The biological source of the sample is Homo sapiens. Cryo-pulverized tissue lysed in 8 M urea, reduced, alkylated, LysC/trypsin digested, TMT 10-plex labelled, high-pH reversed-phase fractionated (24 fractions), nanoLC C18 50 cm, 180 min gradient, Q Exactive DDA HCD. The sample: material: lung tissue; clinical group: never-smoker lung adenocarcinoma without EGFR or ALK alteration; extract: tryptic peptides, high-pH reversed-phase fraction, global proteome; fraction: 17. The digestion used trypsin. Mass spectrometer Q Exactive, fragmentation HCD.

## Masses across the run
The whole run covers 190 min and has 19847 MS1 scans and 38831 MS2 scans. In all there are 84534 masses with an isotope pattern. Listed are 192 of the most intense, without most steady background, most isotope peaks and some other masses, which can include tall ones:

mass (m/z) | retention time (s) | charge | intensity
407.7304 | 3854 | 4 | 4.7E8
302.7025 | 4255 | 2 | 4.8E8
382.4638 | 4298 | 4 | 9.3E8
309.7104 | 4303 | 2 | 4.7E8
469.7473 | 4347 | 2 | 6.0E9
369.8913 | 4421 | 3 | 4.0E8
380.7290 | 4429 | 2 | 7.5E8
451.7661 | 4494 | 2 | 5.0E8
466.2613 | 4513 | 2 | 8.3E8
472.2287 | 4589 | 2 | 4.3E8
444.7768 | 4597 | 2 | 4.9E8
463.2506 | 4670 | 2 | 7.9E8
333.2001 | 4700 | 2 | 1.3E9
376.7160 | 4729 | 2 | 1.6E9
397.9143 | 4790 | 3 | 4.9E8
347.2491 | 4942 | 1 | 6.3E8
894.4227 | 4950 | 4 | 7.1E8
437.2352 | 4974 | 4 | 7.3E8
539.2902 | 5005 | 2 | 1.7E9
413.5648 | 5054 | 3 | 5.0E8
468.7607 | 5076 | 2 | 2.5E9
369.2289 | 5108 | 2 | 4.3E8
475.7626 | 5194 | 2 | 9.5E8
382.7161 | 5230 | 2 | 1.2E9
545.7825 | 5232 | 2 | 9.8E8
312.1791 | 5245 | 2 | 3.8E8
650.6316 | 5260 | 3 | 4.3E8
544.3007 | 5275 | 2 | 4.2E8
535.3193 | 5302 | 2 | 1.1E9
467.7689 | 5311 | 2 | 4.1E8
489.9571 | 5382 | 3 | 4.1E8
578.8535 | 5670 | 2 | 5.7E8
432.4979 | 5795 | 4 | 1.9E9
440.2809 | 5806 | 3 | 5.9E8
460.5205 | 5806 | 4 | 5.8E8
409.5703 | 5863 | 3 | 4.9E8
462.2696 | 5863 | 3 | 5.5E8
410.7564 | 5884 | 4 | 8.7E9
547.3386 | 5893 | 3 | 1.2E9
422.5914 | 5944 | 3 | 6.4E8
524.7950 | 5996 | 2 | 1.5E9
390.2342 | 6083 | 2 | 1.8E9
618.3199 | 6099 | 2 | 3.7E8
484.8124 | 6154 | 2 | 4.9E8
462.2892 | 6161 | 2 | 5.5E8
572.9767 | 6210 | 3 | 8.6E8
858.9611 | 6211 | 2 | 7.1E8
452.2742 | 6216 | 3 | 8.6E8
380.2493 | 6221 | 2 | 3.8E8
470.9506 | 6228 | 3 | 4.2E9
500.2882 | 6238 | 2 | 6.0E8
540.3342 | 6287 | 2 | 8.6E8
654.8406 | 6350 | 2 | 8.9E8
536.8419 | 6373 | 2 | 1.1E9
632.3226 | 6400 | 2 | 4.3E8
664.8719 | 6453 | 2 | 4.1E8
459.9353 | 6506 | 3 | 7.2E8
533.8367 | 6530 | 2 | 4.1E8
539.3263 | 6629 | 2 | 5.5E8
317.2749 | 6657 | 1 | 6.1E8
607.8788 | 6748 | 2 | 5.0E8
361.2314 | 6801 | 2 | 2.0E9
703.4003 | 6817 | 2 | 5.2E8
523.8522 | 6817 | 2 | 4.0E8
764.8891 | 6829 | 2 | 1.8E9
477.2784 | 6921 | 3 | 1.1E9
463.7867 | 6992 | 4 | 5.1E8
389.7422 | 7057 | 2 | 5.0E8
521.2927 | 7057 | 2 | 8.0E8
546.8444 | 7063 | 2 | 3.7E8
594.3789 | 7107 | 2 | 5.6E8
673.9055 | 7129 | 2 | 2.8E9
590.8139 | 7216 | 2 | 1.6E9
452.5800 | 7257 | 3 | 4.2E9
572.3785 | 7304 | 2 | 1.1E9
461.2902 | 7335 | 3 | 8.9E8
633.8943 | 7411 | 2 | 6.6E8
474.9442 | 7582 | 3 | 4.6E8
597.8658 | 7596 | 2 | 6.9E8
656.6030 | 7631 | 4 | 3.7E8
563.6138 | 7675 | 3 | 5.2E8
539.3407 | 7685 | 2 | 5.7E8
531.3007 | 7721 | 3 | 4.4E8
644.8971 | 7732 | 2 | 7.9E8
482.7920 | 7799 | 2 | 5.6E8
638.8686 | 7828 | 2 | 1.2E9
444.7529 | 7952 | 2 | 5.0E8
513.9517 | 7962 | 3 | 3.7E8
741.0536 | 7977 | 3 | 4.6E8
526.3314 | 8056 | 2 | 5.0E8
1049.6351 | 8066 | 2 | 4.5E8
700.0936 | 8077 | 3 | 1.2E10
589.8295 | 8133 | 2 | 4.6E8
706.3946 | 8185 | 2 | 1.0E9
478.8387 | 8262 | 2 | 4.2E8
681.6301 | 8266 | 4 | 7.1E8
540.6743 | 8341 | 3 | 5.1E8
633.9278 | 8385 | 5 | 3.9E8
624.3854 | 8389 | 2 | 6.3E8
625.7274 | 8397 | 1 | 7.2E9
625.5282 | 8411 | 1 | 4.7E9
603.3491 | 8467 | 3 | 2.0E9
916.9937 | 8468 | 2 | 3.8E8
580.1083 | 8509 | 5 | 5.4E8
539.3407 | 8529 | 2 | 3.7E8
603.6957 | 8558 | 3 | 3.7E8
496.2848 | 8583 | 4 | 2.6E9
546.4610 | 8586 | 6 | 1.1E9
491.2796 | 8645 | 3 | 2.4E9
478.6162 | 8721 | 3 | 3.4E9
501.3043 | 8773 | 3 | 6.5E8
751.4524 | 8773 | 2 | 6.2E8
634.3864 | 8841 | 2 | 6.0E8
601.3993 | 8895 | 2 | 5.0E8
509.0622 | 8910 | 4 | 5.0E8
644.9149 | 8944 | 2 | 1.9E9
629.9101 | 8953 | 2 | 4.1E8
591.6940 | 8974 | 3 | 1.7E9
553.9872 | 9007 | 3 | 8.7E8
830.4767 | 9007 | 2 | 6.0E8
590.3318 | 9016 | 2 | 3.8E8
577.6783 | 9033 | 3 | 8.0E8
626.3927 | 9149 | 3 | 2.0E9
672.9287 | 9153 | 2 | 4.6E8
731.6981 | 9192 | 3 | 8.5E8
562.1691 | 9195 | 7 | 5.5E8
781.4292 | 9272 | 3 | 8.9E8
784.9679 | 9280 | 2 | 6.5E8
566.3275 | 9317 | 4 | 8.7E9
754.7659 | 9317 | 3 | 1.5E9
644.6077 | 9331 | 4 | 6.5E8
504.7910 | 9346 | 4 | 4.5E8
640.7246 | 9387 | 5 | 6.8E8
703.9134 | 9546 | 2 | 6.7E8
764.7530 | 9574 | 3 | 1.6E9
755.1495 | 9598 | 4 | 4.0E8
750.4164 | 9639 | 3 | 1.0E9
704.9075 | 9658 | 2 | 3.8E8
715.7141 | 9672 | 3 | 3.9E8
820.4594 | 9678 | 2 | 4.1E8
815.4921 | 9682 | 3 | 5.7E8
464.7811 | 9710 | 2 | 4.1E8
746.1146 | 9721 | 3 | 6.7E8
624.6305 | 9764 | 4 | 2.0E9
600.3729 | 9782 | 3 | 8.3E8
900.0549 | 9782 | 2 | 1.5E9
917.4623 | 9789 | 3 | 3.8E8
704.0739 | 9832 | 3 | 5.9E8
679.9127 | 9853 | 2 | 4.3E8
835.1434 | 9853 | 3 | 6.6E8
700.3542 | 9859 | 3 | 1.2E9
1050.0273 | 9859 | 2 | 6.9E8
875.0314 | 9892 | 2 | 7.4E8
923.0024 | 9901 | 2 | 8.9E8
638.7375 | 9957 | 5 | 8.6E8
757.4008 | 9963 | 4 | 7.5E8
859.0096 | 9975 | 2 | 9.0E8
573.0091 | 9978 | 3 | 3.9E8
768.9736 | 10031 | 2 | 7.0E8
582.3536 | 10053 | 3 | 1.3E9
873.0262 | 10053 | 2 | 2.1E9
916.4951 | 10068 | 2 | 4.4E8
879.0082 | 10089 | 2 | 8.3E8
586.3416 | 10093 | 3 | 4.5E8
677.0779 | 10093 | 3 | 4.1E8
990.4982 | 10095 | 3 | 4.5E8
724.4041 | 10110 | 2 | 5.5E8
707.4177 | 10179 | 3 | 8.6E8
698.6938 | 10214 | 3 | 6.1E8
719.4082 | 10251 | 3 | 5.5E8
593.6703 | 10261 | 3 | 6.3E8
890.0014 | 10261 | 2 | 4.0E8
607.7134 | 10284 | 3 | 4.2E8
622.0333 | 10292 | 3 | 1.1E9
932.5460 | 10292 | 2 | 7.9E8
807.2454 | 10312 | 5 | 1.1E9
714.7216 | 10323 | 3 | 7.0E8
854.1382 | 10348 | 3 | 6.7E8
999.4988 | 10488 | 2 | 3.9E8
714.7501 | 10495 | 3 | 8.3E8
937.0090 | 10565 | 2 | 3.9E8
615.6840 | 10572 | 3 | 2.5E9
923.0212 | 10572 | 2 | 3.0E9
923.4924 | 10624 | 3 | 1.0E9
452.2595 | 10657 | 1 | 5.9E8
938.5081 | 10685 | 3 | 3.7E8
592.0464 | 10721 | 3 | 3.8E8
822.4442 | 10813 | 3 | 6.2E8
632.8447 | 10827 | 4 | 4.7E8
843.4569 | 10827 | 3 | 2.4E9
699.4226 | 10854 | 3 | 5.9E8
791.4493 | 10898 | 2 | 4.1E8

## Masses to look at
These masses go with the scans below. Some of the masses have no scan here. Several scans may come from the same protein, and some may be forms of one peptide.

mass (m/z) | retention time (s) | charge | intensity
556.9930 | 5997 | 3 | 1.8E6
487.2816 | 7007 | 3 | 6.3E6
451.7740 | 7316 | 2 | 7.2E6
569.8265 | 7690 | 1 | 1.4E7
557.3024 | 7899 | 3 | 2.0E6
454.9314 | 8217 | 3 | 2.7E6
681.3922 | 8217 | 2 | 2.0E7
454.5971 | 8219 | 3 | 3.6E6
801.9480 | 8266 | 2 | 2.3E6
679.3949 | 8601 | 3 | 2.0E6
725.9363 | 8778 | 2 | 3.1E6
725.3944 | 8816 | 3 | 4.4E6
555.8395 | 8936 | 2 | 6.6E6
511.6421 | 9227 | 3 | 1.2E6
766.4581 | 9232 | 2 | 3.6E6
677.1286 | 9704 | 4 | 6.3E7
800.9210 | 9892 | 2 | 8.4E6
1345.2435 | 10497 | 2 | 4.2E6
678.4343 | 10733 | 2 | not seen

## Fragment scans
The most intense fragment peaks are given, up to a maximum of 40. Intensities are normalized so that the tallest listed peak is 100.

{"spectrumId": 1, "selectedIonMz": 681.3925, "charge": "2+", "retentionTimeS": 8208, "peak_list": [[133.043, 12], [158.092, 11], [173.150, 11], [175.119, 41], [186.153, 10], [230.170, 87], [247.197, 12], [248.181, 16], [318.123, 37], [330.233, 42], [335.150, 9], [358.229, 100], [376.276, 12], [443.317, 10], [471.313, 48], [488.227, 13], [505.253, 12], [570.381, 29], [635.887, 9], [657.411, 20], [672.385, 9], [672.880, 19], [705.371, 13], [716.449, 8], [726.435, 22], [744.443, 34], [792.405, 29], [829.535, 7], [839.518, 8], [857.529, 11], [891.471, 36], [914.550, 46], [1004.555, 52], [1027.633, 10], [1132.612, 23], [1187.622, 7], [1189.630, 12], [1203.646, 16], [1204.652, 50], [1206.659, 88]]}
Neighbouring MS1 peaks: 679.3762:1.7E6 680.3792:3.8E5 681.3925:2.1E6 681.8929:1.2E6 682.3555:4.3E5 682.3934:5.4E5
Peak assignments: 133.043: imm(C(cam)); 158.092: y1-NH3; 175.119: y1; 230.170: intact tag; 318.123: y2-NH3; 330.233: a1; 335.150: y2; 358.229: b1; 443.317: a2; 471.313: b2; 488.227: y4-NH3; 505.253: y4; 570.381: b3; 657.411: b4; 672.385: prec-H2O++; 672.880: prec-NH3++; 705.371: y6; 716.449: a5; 726.435: b5-H2O; 744.443: b5; 792.405: y7; 829.535: a6; 839.518: b6-H2O; 857.529: b6; 891.471: y8; 914.550: b7; 1004.555: y9; 1027.633: b8
Possible sequences:
1. [TMT6plex]-QIVSSIGLC[Carbamidomethyl]R: 99%

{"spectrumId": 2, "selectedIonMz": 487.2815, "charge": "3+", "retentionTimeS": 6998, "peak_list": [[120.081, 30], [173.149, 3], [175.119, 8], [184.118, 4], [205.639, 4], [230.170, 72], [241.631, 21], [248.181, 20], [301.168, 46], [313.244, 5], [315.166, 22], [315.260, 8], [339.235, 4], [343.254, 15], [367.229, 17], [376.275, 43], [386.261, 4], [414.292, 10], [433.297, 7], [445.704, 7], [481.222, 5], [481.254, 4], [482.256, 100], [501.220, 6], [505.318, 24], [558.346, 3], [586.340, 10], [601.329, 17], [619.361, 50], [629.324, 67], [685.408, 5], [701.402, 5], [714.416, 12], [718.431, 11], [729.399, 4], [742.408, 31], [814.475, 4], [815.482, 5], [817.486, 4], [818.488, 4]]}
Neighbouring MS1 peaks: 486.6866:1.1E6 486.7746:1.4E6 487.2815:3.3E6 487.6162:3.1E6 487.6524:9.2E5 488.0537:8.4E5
Peak assignments: 120.081: imm(F); 184.118: b1++; 230.170: intact tag; 241.631: b2++; 315.166: b3++; 339.235: a1; 367.229: b1; 376.275: y1; 482.256: b2; 505.318: y2; 601.329: a3; 619.361: y3; 629.324: b3; 701.402: y4-NH3; 714.416: a4; 718.431: y4; 742.408: b4
Possible sequences:
1. [TMT6plex]-HDFLVNEK[TMT6plex]: 99%

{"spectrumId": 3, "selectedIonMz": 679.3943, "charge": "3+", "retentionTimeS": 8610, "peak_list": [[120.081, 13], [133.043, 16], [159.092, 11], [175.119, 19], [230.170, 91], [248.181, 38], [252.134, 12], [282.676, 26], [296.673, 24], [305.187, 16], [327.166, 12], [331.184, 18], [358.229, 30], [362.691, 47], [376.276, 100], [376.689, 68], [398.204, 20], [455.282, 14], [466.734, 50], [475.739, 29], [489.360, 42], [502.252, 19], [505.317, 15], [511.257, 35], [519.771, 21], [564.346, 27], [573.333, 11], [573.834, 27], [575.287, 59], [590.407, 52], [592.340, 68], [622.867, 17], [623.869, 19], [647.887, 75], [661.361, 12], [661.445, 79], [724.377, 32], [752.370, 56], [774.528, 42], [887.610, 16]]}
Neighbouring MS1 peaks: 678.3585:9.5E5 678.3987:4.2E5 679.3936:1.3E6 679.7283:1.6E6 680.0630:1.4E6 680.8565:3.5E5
Peak assignments: 133.043: imm(C(cam)); 230.170: intact tag; 296.673: b4++; 358.229: b2; 376.276: y1; 376.689: b5++; 398.204: int PTAQ; 455.282: b3; 466.734: b7-H2O++; 475.739: b7++; 489.360: y2; 502.252: b8-H2O++; 511.257: b8++; 564.346: a4; 575.287: b9++; 590.407: y3; 592.340: b4; 661.445: y4; 724.377: a5; 752.370: b5; 774.528: y5; 887.610: y6
Possible sequences:
1. [TMT6plex]-AGPHC[Carbamidomethyl]PTAQLIATLK[TMT6plex]: 99%

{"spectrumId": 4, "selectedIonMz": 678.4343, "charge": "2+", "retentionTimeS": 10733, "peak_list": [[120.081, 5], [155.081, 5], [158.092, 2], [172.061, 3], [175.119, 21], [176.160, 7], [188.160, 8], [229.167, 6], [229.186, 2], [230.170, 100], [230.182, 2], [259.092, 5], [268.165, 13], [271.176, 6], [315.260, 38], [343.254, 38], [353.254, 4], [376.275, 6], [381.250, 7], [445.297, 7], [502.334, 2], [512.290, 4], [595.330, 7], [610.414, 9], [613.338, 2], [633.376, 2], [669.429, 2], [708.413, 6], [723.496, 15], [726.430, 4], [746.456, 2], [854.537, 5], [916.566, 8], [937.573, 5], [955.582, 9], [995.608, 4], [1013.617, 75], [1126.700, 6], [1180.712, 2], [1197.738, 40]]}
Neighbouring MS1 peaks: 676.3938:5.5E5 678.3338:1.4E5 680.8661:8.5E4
Peak assignments: 155.081: int PG; 158.092: y1-NH3; 175.119: y1; 230.170: intact tag; 268.165: int PGL; 271.176: y2-NH3; 315.260: a1; 343.254: b1; 381.250: int PGLL; 502.334: y4; 512.290: int PGLLM; 610.414: b4; 613.338: int PGLLMT; 633.376: y5; 669.429: prec-H2O++; 723.496: b5; 746.456: y6; 854.537: b6; 916.566: y8; 937.573: b7-H2O; 955.582: b7; 995.608: y9-H2O; 1013.617: y9
Possible sequences:
1. [TMT6plex]-LPGLLMTIIR: 99%

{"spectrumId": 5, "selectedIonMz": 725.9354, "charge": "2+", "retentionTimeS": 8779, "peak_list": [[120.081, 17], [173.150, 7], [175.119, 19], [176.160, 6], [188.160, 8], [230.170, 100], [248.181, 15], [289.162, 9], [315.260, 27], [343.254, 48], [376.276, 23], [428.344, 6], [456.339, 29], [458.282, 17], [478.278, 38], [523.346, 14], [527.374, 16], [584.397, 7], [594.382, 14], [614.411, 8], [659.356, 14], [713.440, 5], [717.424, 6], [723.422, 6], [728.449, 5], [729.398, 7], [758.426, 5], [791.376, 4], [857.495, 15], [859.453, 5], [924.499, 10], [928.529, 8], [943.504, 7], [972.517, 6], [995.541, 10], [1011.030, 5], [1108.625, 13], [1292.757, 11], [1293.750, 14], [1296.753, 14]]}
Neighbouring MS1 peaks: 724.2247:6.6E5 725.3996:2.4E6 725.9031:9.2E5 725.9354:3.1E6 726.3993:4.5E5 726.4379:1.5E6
Peak assignments: 120.081: imm(F); 230.170: intact tag; 315.260: a1; 343.254: b1; 376.276: y1; 428.344: a2; 456.339: b2; 523.346: y2; 527.374: b3; 594.382: y3; 614.411: b4; 717.424: prec-NH3++; 723.422: y4; 728.449: b5; 857.495: b6; 924.499: y6; 928.529: b7; 995.541: y7; 1108.625: y8
Possible sequences:
1. [TMT6plex]-LLASNEAFK[TMT6plex]: 99%

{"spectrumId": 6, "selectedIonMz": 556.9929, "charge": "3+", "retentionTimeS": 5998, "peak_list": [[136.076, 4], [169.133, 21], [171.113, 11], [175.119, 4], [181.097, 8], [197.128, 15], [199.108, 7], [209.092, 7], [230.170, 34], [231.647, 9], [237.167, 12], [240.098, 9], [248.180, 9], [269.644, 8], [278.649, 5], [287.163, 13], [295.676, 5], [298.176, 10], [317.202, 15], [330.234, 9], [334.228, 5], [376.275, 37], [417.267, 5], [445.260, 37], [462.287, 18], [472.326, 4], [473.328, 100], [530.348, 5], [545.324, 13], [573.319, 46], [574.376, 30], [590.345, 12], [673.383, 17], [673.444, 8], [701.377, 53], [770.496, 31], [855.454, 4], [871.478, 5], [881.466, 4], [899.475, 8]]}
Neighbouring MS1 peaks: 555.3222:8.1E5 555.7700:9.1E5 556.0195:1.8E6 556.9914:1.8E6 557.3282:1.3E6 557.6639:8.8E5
Peak assignments: 169.133: int PV-CO; 171.113: int PT-CO; 181.097: int PT-H2O; 197.128: int PV; 199.108: int PT; 230.170: intact tag; 237.167: y2++; 298.176: int TPV; 317.202: b1; 376.275: y1; 417.267: a2; 445.260: b2; 473.328: y2; 545.324: a3; 573.319: b3; 574.376: y3; 673.383: a4; 673.444: y4; 701.377: b4; 770.496: y5; 871.478: a6; 881.466: b6-H2O; 899.475: b6
Possible sequences:
1. [TMT6plex]-SQQQPTPVTPK[TMT6plex]: 99%

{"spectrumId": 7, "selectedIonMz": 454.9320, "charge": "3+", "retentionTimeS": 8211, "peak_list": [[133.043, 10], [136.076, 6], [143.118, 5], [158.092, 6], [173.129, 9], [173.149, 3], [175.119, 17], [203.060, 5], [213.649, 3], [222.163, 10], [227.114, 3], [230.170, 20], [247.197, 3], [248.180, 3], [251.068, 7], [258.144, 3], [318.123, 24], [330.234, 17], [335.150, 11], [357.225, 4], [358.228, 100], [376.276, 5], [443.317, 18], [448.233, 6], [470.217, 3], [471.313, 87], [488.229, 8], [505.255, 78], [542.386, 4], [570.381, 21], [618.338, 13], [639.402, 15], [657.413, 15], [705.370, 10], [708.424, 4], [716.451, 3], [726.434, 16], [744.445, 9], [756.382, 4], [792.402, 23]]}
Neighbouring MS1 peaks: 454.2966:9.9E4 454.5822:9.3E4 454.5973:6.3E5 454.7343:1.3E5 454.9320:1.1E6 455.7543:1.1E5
Peak assignments: 133.043: imm(C(cam)); 158.092: y1-NH3; 175.119: y1; 230.170: intact tag; 258.144: int SIG; 318.123: y2-NH3; 330.234: a1; 335.150: y2; 358.228: b1; 443.317: a2; 448.233: y3; 471.313: b2; 488.229: y4-NH3; 505.255: y4; 542.386: a3; 570.381: b3; 618.338: y5; 639.402: b4-H2O; 657.413: b4; 705.370: y6; 716.451: a5; 726.434: b5-H2O; 744.445: b5; 792.402: y7
Possible sequences:
1. [TMT6plex]-QIVSSIGLC[Carbamidomethyl]R isolated at M+1: 99%

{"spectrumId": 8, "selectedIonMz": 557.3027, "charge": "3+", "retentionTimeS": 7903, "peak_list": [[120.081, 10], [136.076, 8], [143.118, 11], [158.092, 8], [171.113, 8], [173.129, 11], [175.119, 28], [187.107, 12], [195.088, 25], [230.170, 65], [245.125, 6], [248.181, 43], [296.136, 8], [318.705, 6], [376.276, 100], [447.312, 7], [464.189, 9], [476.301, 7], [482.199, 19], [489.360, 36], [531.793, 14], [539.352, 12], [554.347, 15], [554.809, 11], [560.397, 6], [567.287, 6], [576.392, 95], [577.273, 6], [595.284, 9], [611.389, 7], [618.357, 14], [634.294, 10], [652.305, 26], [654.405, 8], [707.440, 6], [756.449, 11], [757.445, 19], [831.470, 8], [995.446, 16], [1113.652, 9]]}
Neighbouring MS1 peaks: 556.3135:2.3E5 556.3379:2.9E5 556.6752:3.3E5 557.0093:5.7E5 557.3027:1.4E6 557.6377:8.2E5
Peak assignments: 143.118: int IG-CO; 171.113: int IG; 187.107: int VS; 195.088: b2; 230.170: intact tag; 296.136: b3; 376.276: y1; 464.189: b5-H2O; 482.199: b5; 489.360: y2; 567.287: a6; 576.392: y3; 577.273: b6-H2O; 595.284: b6; 634.294: b7-H2O; 652.305: b7; 995.446: b10
Possible sequences:
1. GHTGEIGLDDVSLK[TMT6plex]: 99%

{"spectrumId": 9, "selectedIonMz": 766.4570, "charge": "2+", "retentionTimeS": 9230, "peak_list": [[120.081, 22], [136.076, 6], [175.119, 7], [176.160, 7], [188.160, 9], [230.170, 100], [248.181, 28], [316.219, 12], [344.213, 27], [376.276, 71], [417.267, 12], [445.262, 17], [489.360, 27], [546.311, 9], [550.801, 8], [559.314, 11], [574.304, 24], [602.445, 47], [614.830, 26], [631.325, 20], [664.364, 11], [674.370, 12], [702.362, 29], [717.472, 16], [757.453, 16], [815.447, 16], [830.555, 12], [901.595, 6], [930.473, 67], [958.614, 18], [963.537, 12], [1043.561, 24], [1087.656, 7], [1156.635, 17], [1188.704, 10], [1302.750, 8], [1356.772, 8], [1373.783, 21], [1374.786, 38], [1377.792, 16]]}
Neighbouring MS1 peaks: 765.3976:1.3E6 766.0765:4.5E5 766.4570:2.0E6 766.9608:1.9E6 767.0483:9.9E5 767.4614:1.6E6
Peak assignments: 230.170: intact tag; 316.219: a1; 344.213: b1; 376.276: y1; 417.267: a2; 445.262: b2; 489.360: y2; 546.311: a3; 574.304: b3; 602.445: y3; 631.325: b4; 674.370: a5; 702.362: b5; 717.472: y4; 757.453: prec-H2O++; 815.447: b6; 830.555: y5; 901.595: y6; 930.473: b7; 958.614: y7; 1043.561: b8; 1087.656: y8; 1156.635: b9; 1188.704: y9
Possible sequences:
1. [TMT6plex]-NTEGALDLLK[TMT6plex]: 99%

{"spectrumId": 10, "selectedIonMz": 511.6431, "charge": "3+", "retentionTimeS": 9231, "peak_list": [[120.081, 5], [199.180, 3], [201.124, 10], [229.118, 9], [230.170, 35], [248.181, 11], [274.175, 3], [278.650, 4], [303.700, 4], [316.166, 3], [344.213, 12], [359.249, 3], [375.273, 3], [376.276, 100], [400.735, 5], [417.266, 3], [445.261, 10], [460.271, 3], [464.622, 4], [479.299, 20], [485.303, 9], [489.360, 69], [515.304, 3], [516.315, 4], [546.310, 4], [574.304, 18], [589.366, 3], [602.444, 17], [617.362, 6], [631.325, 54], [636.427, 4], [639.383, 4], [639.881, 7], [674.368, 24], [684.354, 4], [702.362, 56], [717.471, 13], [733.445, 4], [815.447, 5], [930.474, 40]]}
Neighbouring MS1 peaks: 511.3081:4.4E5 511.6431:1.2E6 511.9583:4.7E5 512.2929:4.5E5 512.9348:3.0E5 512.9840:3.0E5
Peak assignments: 201.124: int LD-CO; 229.118: int LD; 230.170: intact tag; 344.213: b1; 359.249: y1-NH3; 376.276: y1; 417.266: a2; 445.261: b2; 489.360: y2; 546.310: a3; 574.304: b3; 602.444: y3; 631.325: b4; 674.368: a5; 684.354: b5-H2O; 702.362: b5; 717.471: y4; 815.447: b6; 930.474: b7
Possible sequences:
1. [TMT6plex]-NTEGALDLLK[TMT6plex] isolated at M+1: 99%

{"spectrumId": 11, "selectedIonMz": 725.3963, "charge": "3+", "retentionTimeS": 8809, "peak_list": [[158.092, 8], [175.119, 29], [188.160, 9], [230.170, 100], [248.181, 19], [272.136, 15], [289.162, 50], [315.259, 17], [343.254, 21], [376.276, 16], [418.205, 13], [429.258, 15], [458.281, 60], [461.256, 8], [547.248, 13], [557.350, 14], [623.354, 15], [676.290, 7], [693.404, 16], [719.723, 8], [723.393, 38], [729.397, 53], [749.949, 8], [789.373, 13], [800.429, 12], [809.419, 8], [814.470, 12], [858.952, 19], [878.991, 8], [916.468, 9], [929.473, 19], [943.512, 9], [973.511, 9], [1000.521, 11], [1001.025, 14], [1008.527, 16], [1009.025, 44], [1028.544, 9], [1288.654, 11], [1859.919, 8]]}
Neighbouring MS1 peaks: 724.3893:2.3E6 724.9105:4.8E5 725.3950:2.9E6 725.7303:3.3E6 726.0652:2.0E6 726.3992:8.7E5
Peak assignments: 158.092: y1-NH3; 175.119: y1; 230.170: intact tag; 272.136: y2-NH3; 289.162: y2; 315.259: a1; 343.254: b1; 418.205: y3; 458.281: b2; 547.248: y4; 557.350: b3; 623.354: y8++; 676.290: y5; 693.404: b9++; 719.723: prec-NH3+++; 723.393: y10++; 729.397: b5; 749.949: b10++; 789.373: y6; 800.429: b6; 809.419: y12++; 814.470: b11++; 858.952: y13++; 878.991: b12++; 916.468: y14++; 929.473: b7; 943.512: b13++; 1028.544: b8
Possible sequences:
1. [TMT6plex]-LDVGN[Deamidated]AEVK[TMT6plex]LEEENR: 99%

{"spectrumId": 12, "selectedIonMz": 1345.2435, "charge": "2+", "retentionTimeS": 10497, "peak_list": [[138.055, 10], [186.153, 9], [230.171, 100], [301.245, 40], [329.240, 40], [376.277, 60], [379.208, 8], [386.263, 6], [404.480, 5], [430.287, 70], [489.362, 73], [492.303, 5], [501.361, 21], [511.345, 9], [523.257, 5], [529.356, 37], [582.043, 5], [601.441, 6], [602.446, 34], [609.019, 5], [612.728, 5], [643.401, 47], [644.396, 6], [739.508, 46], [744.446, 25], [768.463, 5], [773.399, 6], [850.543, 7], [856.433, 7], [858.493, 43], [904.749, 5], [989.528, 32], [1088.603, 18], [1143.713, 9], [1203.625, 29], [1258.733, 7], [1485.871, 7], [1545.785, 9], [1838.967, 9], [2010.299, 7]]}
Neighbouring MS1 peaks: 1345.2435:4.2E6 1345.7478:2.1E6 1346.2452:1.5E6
Peak assignments: 230.171: intact tag; 301.245: a1; 329.240: b1; 376.277: y1; 379.208: int LQH; 430.287: b2; 489.362: y2; 501.361: a3; 511.345: b3-H2O; 529.356: b3; 602.446: y3; 643.401: b4; 739.508: y4; 744.446: b5; 850.543: y5-NH3; 858.493: b6; 989.528: b7; 1088.603: b8; 1143.713: y7; 1203.625: b9; 1258.733: y8; 1485.871: y10; 1545.785: b12
Possible sequences:
1. [TMT6plex]-VTVNTNMVDLNDYLQHILK[TMT6plex] isolated at M+1: 99%

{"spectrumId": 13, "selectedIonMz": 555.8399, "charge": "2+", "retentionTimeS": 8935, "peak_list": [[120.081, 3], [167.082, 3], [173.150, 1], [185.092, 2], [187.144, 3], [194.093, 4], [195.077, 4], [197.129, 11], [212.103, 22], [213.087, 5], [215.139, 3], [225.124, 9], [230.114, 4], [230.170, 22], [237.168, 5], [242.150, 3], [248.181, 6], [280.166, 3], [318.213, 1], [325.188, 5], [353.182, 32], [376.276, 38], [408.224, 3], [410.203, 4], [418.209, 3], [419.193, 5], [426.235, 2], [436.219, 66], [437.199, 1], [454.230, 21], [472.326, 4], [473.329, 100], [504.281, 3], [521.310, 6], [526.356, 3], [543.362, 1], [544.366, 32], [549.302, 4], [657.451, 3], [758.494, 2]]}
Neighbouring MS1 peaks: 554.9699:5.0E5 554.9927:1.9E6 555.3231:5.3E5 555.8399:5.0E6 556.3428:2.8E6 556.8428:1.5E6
Peak assignments: no ion series assigned
Possible sequences: no confident match

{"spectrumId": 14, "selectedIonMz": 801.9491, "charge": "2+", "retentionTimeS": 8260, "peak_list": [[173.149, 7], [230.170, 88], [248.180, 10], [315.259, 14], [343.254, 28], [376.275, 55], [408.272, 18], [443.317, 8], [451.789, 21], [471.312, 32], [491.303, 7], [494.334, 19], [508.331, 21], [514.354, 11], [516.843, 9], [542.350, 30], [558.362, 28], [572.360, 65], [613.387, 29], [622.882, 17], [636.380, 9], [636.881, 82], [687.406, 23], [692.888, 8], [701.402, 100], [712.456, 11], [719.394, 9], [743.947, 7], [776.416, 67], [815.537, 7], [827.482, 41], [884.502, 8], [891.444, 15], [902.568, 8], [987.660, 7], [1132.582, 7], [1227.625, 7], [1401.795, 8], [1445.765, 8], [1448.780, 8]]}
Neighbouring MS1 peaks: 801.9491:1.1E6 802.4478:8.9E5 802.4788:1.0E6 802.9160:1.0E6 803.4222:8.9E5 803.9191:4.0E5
Peak assignments: 230.170: intact tag; 315.259: a1; 343.254: b1; 376.275: y1; 443.317: a2; 471.312: b2; 491.303: y2; 514.354: a3; 542.350: b3; 613.387: b4; 712.456: b5; 719.394: y4; 776.416: y5; 827.482: b6; 884.502: b7; 891.444: y6; 1132.582: y9; 1227.625: b10
Possible sequences:
1. [TMT6plex]-LQAAVDGPMDK[TMT6plex]: 99%

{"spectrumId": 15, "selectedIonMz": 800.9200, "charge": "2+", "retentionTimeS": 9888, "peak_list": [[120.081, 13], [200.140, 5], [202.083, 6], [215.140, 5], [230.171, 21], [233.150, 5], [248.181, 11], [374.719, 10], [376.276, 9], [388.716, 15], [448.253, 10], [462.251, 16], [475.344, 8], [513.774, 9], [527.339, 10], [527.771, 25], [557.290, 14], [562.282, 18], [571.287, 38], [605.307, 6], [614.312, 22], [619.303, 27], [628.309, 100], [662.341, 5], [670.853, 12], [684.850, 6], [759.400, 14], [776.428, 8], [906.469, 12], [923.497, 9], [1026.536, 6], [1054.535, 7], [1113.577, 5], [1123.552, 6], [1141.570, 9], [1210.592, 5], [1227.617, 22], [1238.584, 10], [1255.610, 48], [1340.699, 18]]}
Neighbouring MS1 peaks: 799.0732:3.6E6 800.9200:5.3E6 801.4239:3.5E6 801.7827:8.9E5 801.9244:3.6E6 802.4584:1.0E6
Peak assignments: 120.081: imm(F); 202.083: int SN; 215.140: y2-H2O; 230.171: intact tag; 233.150: y2; 462.251: b5++; 527.771: b6++; 562.282: b7-H2O++; 571.287: b7++; 619.303: b8-H2O++; 628.309: b8++; 684.850: b9++; 759.400: b4-NH3; 776.428: b4; 906.469: b5-NH3; 923.497: b5; 1026.536: a6; 1054.535: b6; 1113.577: a7; 1123.552: b7-H2O; 1141.570: b7; 1227.617: a8; 1238.584: b8-NH3; 1255.610: b8
Possible sequences:
1. [TMT6plex]-RFNEFMSNILT: 99%

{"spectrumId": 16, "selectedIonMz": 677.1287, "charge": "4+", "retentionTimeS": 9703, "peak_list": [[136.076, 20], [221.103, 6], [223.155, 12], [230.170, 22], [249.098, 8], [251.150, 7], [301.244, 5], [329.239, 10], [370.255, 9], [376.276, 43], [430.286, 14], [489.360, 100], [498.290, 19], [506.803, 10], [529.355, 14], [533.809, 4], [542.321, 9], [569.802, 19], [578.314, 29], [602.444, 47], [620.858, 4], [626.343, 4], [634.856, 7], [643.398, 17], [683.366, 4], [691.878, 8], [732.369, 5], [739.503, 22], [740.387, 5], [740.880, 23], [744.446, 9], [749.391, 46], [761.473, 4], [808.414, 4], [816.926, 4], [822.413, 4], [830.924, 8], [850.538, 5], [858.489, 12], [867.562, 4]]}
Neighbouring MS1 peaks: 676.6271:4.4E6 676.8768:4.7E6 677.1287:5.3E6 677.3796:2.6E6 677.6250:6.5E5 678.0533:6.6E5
Peak assignments: 136.076: imm(Y); 223.155: int HI-CO; 230.170: intact tag; 251.150: int HI; 301.244: a1; 329.239: b1; 370.255: y4++; 376.276: y1; 430.286: b2; 489.360: y2; 529.355: b3; 602.444: y3; 643.398: b4; 739.503: y4; 744.446: b5; 850.538: y5-NH3; 858.489: b6; 867.562: y5
Possible sequences:
1. [TMT6plex]-VTVNTNM[Oxidation]VDLNDYLQHILK[TMT6plex] isolated at M+1: 85%
2. none of these: 15%

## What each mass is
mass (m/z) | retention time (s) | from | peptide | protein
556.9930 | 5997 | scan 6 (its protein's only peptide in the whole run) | [TMT6plex]-SQQQPTPVTPK[TMT6plex] | KAT7 (rests on one peptide)
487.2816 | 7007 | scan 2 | [TMT6plex]-HDFLVNEK[TMT6plex] | COPB1
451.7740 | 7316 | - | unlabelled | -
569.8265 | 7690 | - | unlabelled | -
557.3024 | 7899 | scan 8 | GHTGEIGLDDVSLK[TMT6plex] | NPNT
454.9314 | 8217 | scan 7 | [TMT6plex]-QIVSSIGLC[Carbamidomethyl]R isolated at M+1 | NPNT
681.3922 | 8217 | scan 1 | [TMT6plex]-QIVSSIGLC[Carbamidomethyl]R | NPNT
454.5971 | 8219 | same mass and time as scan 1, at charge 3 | [TMT6plex]-QIVSSIGLC[Carbamidomethyl]R | NPNT
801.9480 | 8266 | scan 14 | [TMT6plex]-LQAAVDGPMDK[TMT6plex] | BCAP31
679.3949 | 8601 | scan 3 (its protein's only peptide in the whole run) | [TMT6plex]-AGPHC[Carbamidomethyl]PTAQLIATLK[TMT6plex] | PF4V1 (or a close relative) (rests on one peptide)
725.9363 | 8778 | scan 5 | [TMT6plex]-LLASNEAFK[TMT6plex] | BCAP31
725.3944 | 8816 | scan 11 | [TMT6plex]-LDVGN[Deamidated]AEVK[TMT6plex]LEEENR | BCAP31
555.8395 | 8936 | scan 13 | unlabelled | -
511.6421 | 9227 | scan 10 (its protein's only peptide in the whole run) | [TMT6plex]-NTEGALDLLK[TMT6plex] isolated at M+1 | TCEA3 (rests on one peptide)
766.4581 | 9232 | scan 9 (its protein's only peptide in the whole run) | [TMT6plex]-NTEGALDLLK[TMT6plex] | TCEA3 (rests on one peptide)
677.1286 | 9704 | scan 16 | [TMT6plex]-VTVNTNM[Oxidation]VDLNDYLQHILK[TMT6plex] isolated at M+1 | COPB1
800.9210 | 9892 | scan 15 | [TMT6plex]-RFNEFMSNILT | PIP4K2B
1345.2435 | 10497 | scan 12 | [TMT6plex]-VTVNTNMVDLNDYLQHILK[TMT6plex] isolated at M+1 | COPB1
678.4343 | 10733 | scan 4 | [TMT6plex]-LPGLLMTIIR | COPB1

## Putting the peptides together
- Scans 1, 7 and 8: 2 peptides of Nephronectin (NPNT, Q6UXI9). These scans cover residues 28-37 and 544-557 of its 565 residues.
- Scans 2, 4, 12 and 16: 3 peptides of Coatomer subunit beta (COPB1, P53618). These scans cover residues 55-64, 178-185 and 853-871 of its 953 residues.
- Scans 5, 11 and 14: 3 peptides of B-cell receptor-associated protein 31 (BCAP31, P51572). These scans cover residues 129-137, 168-182 and 233-243 of its 246 residues.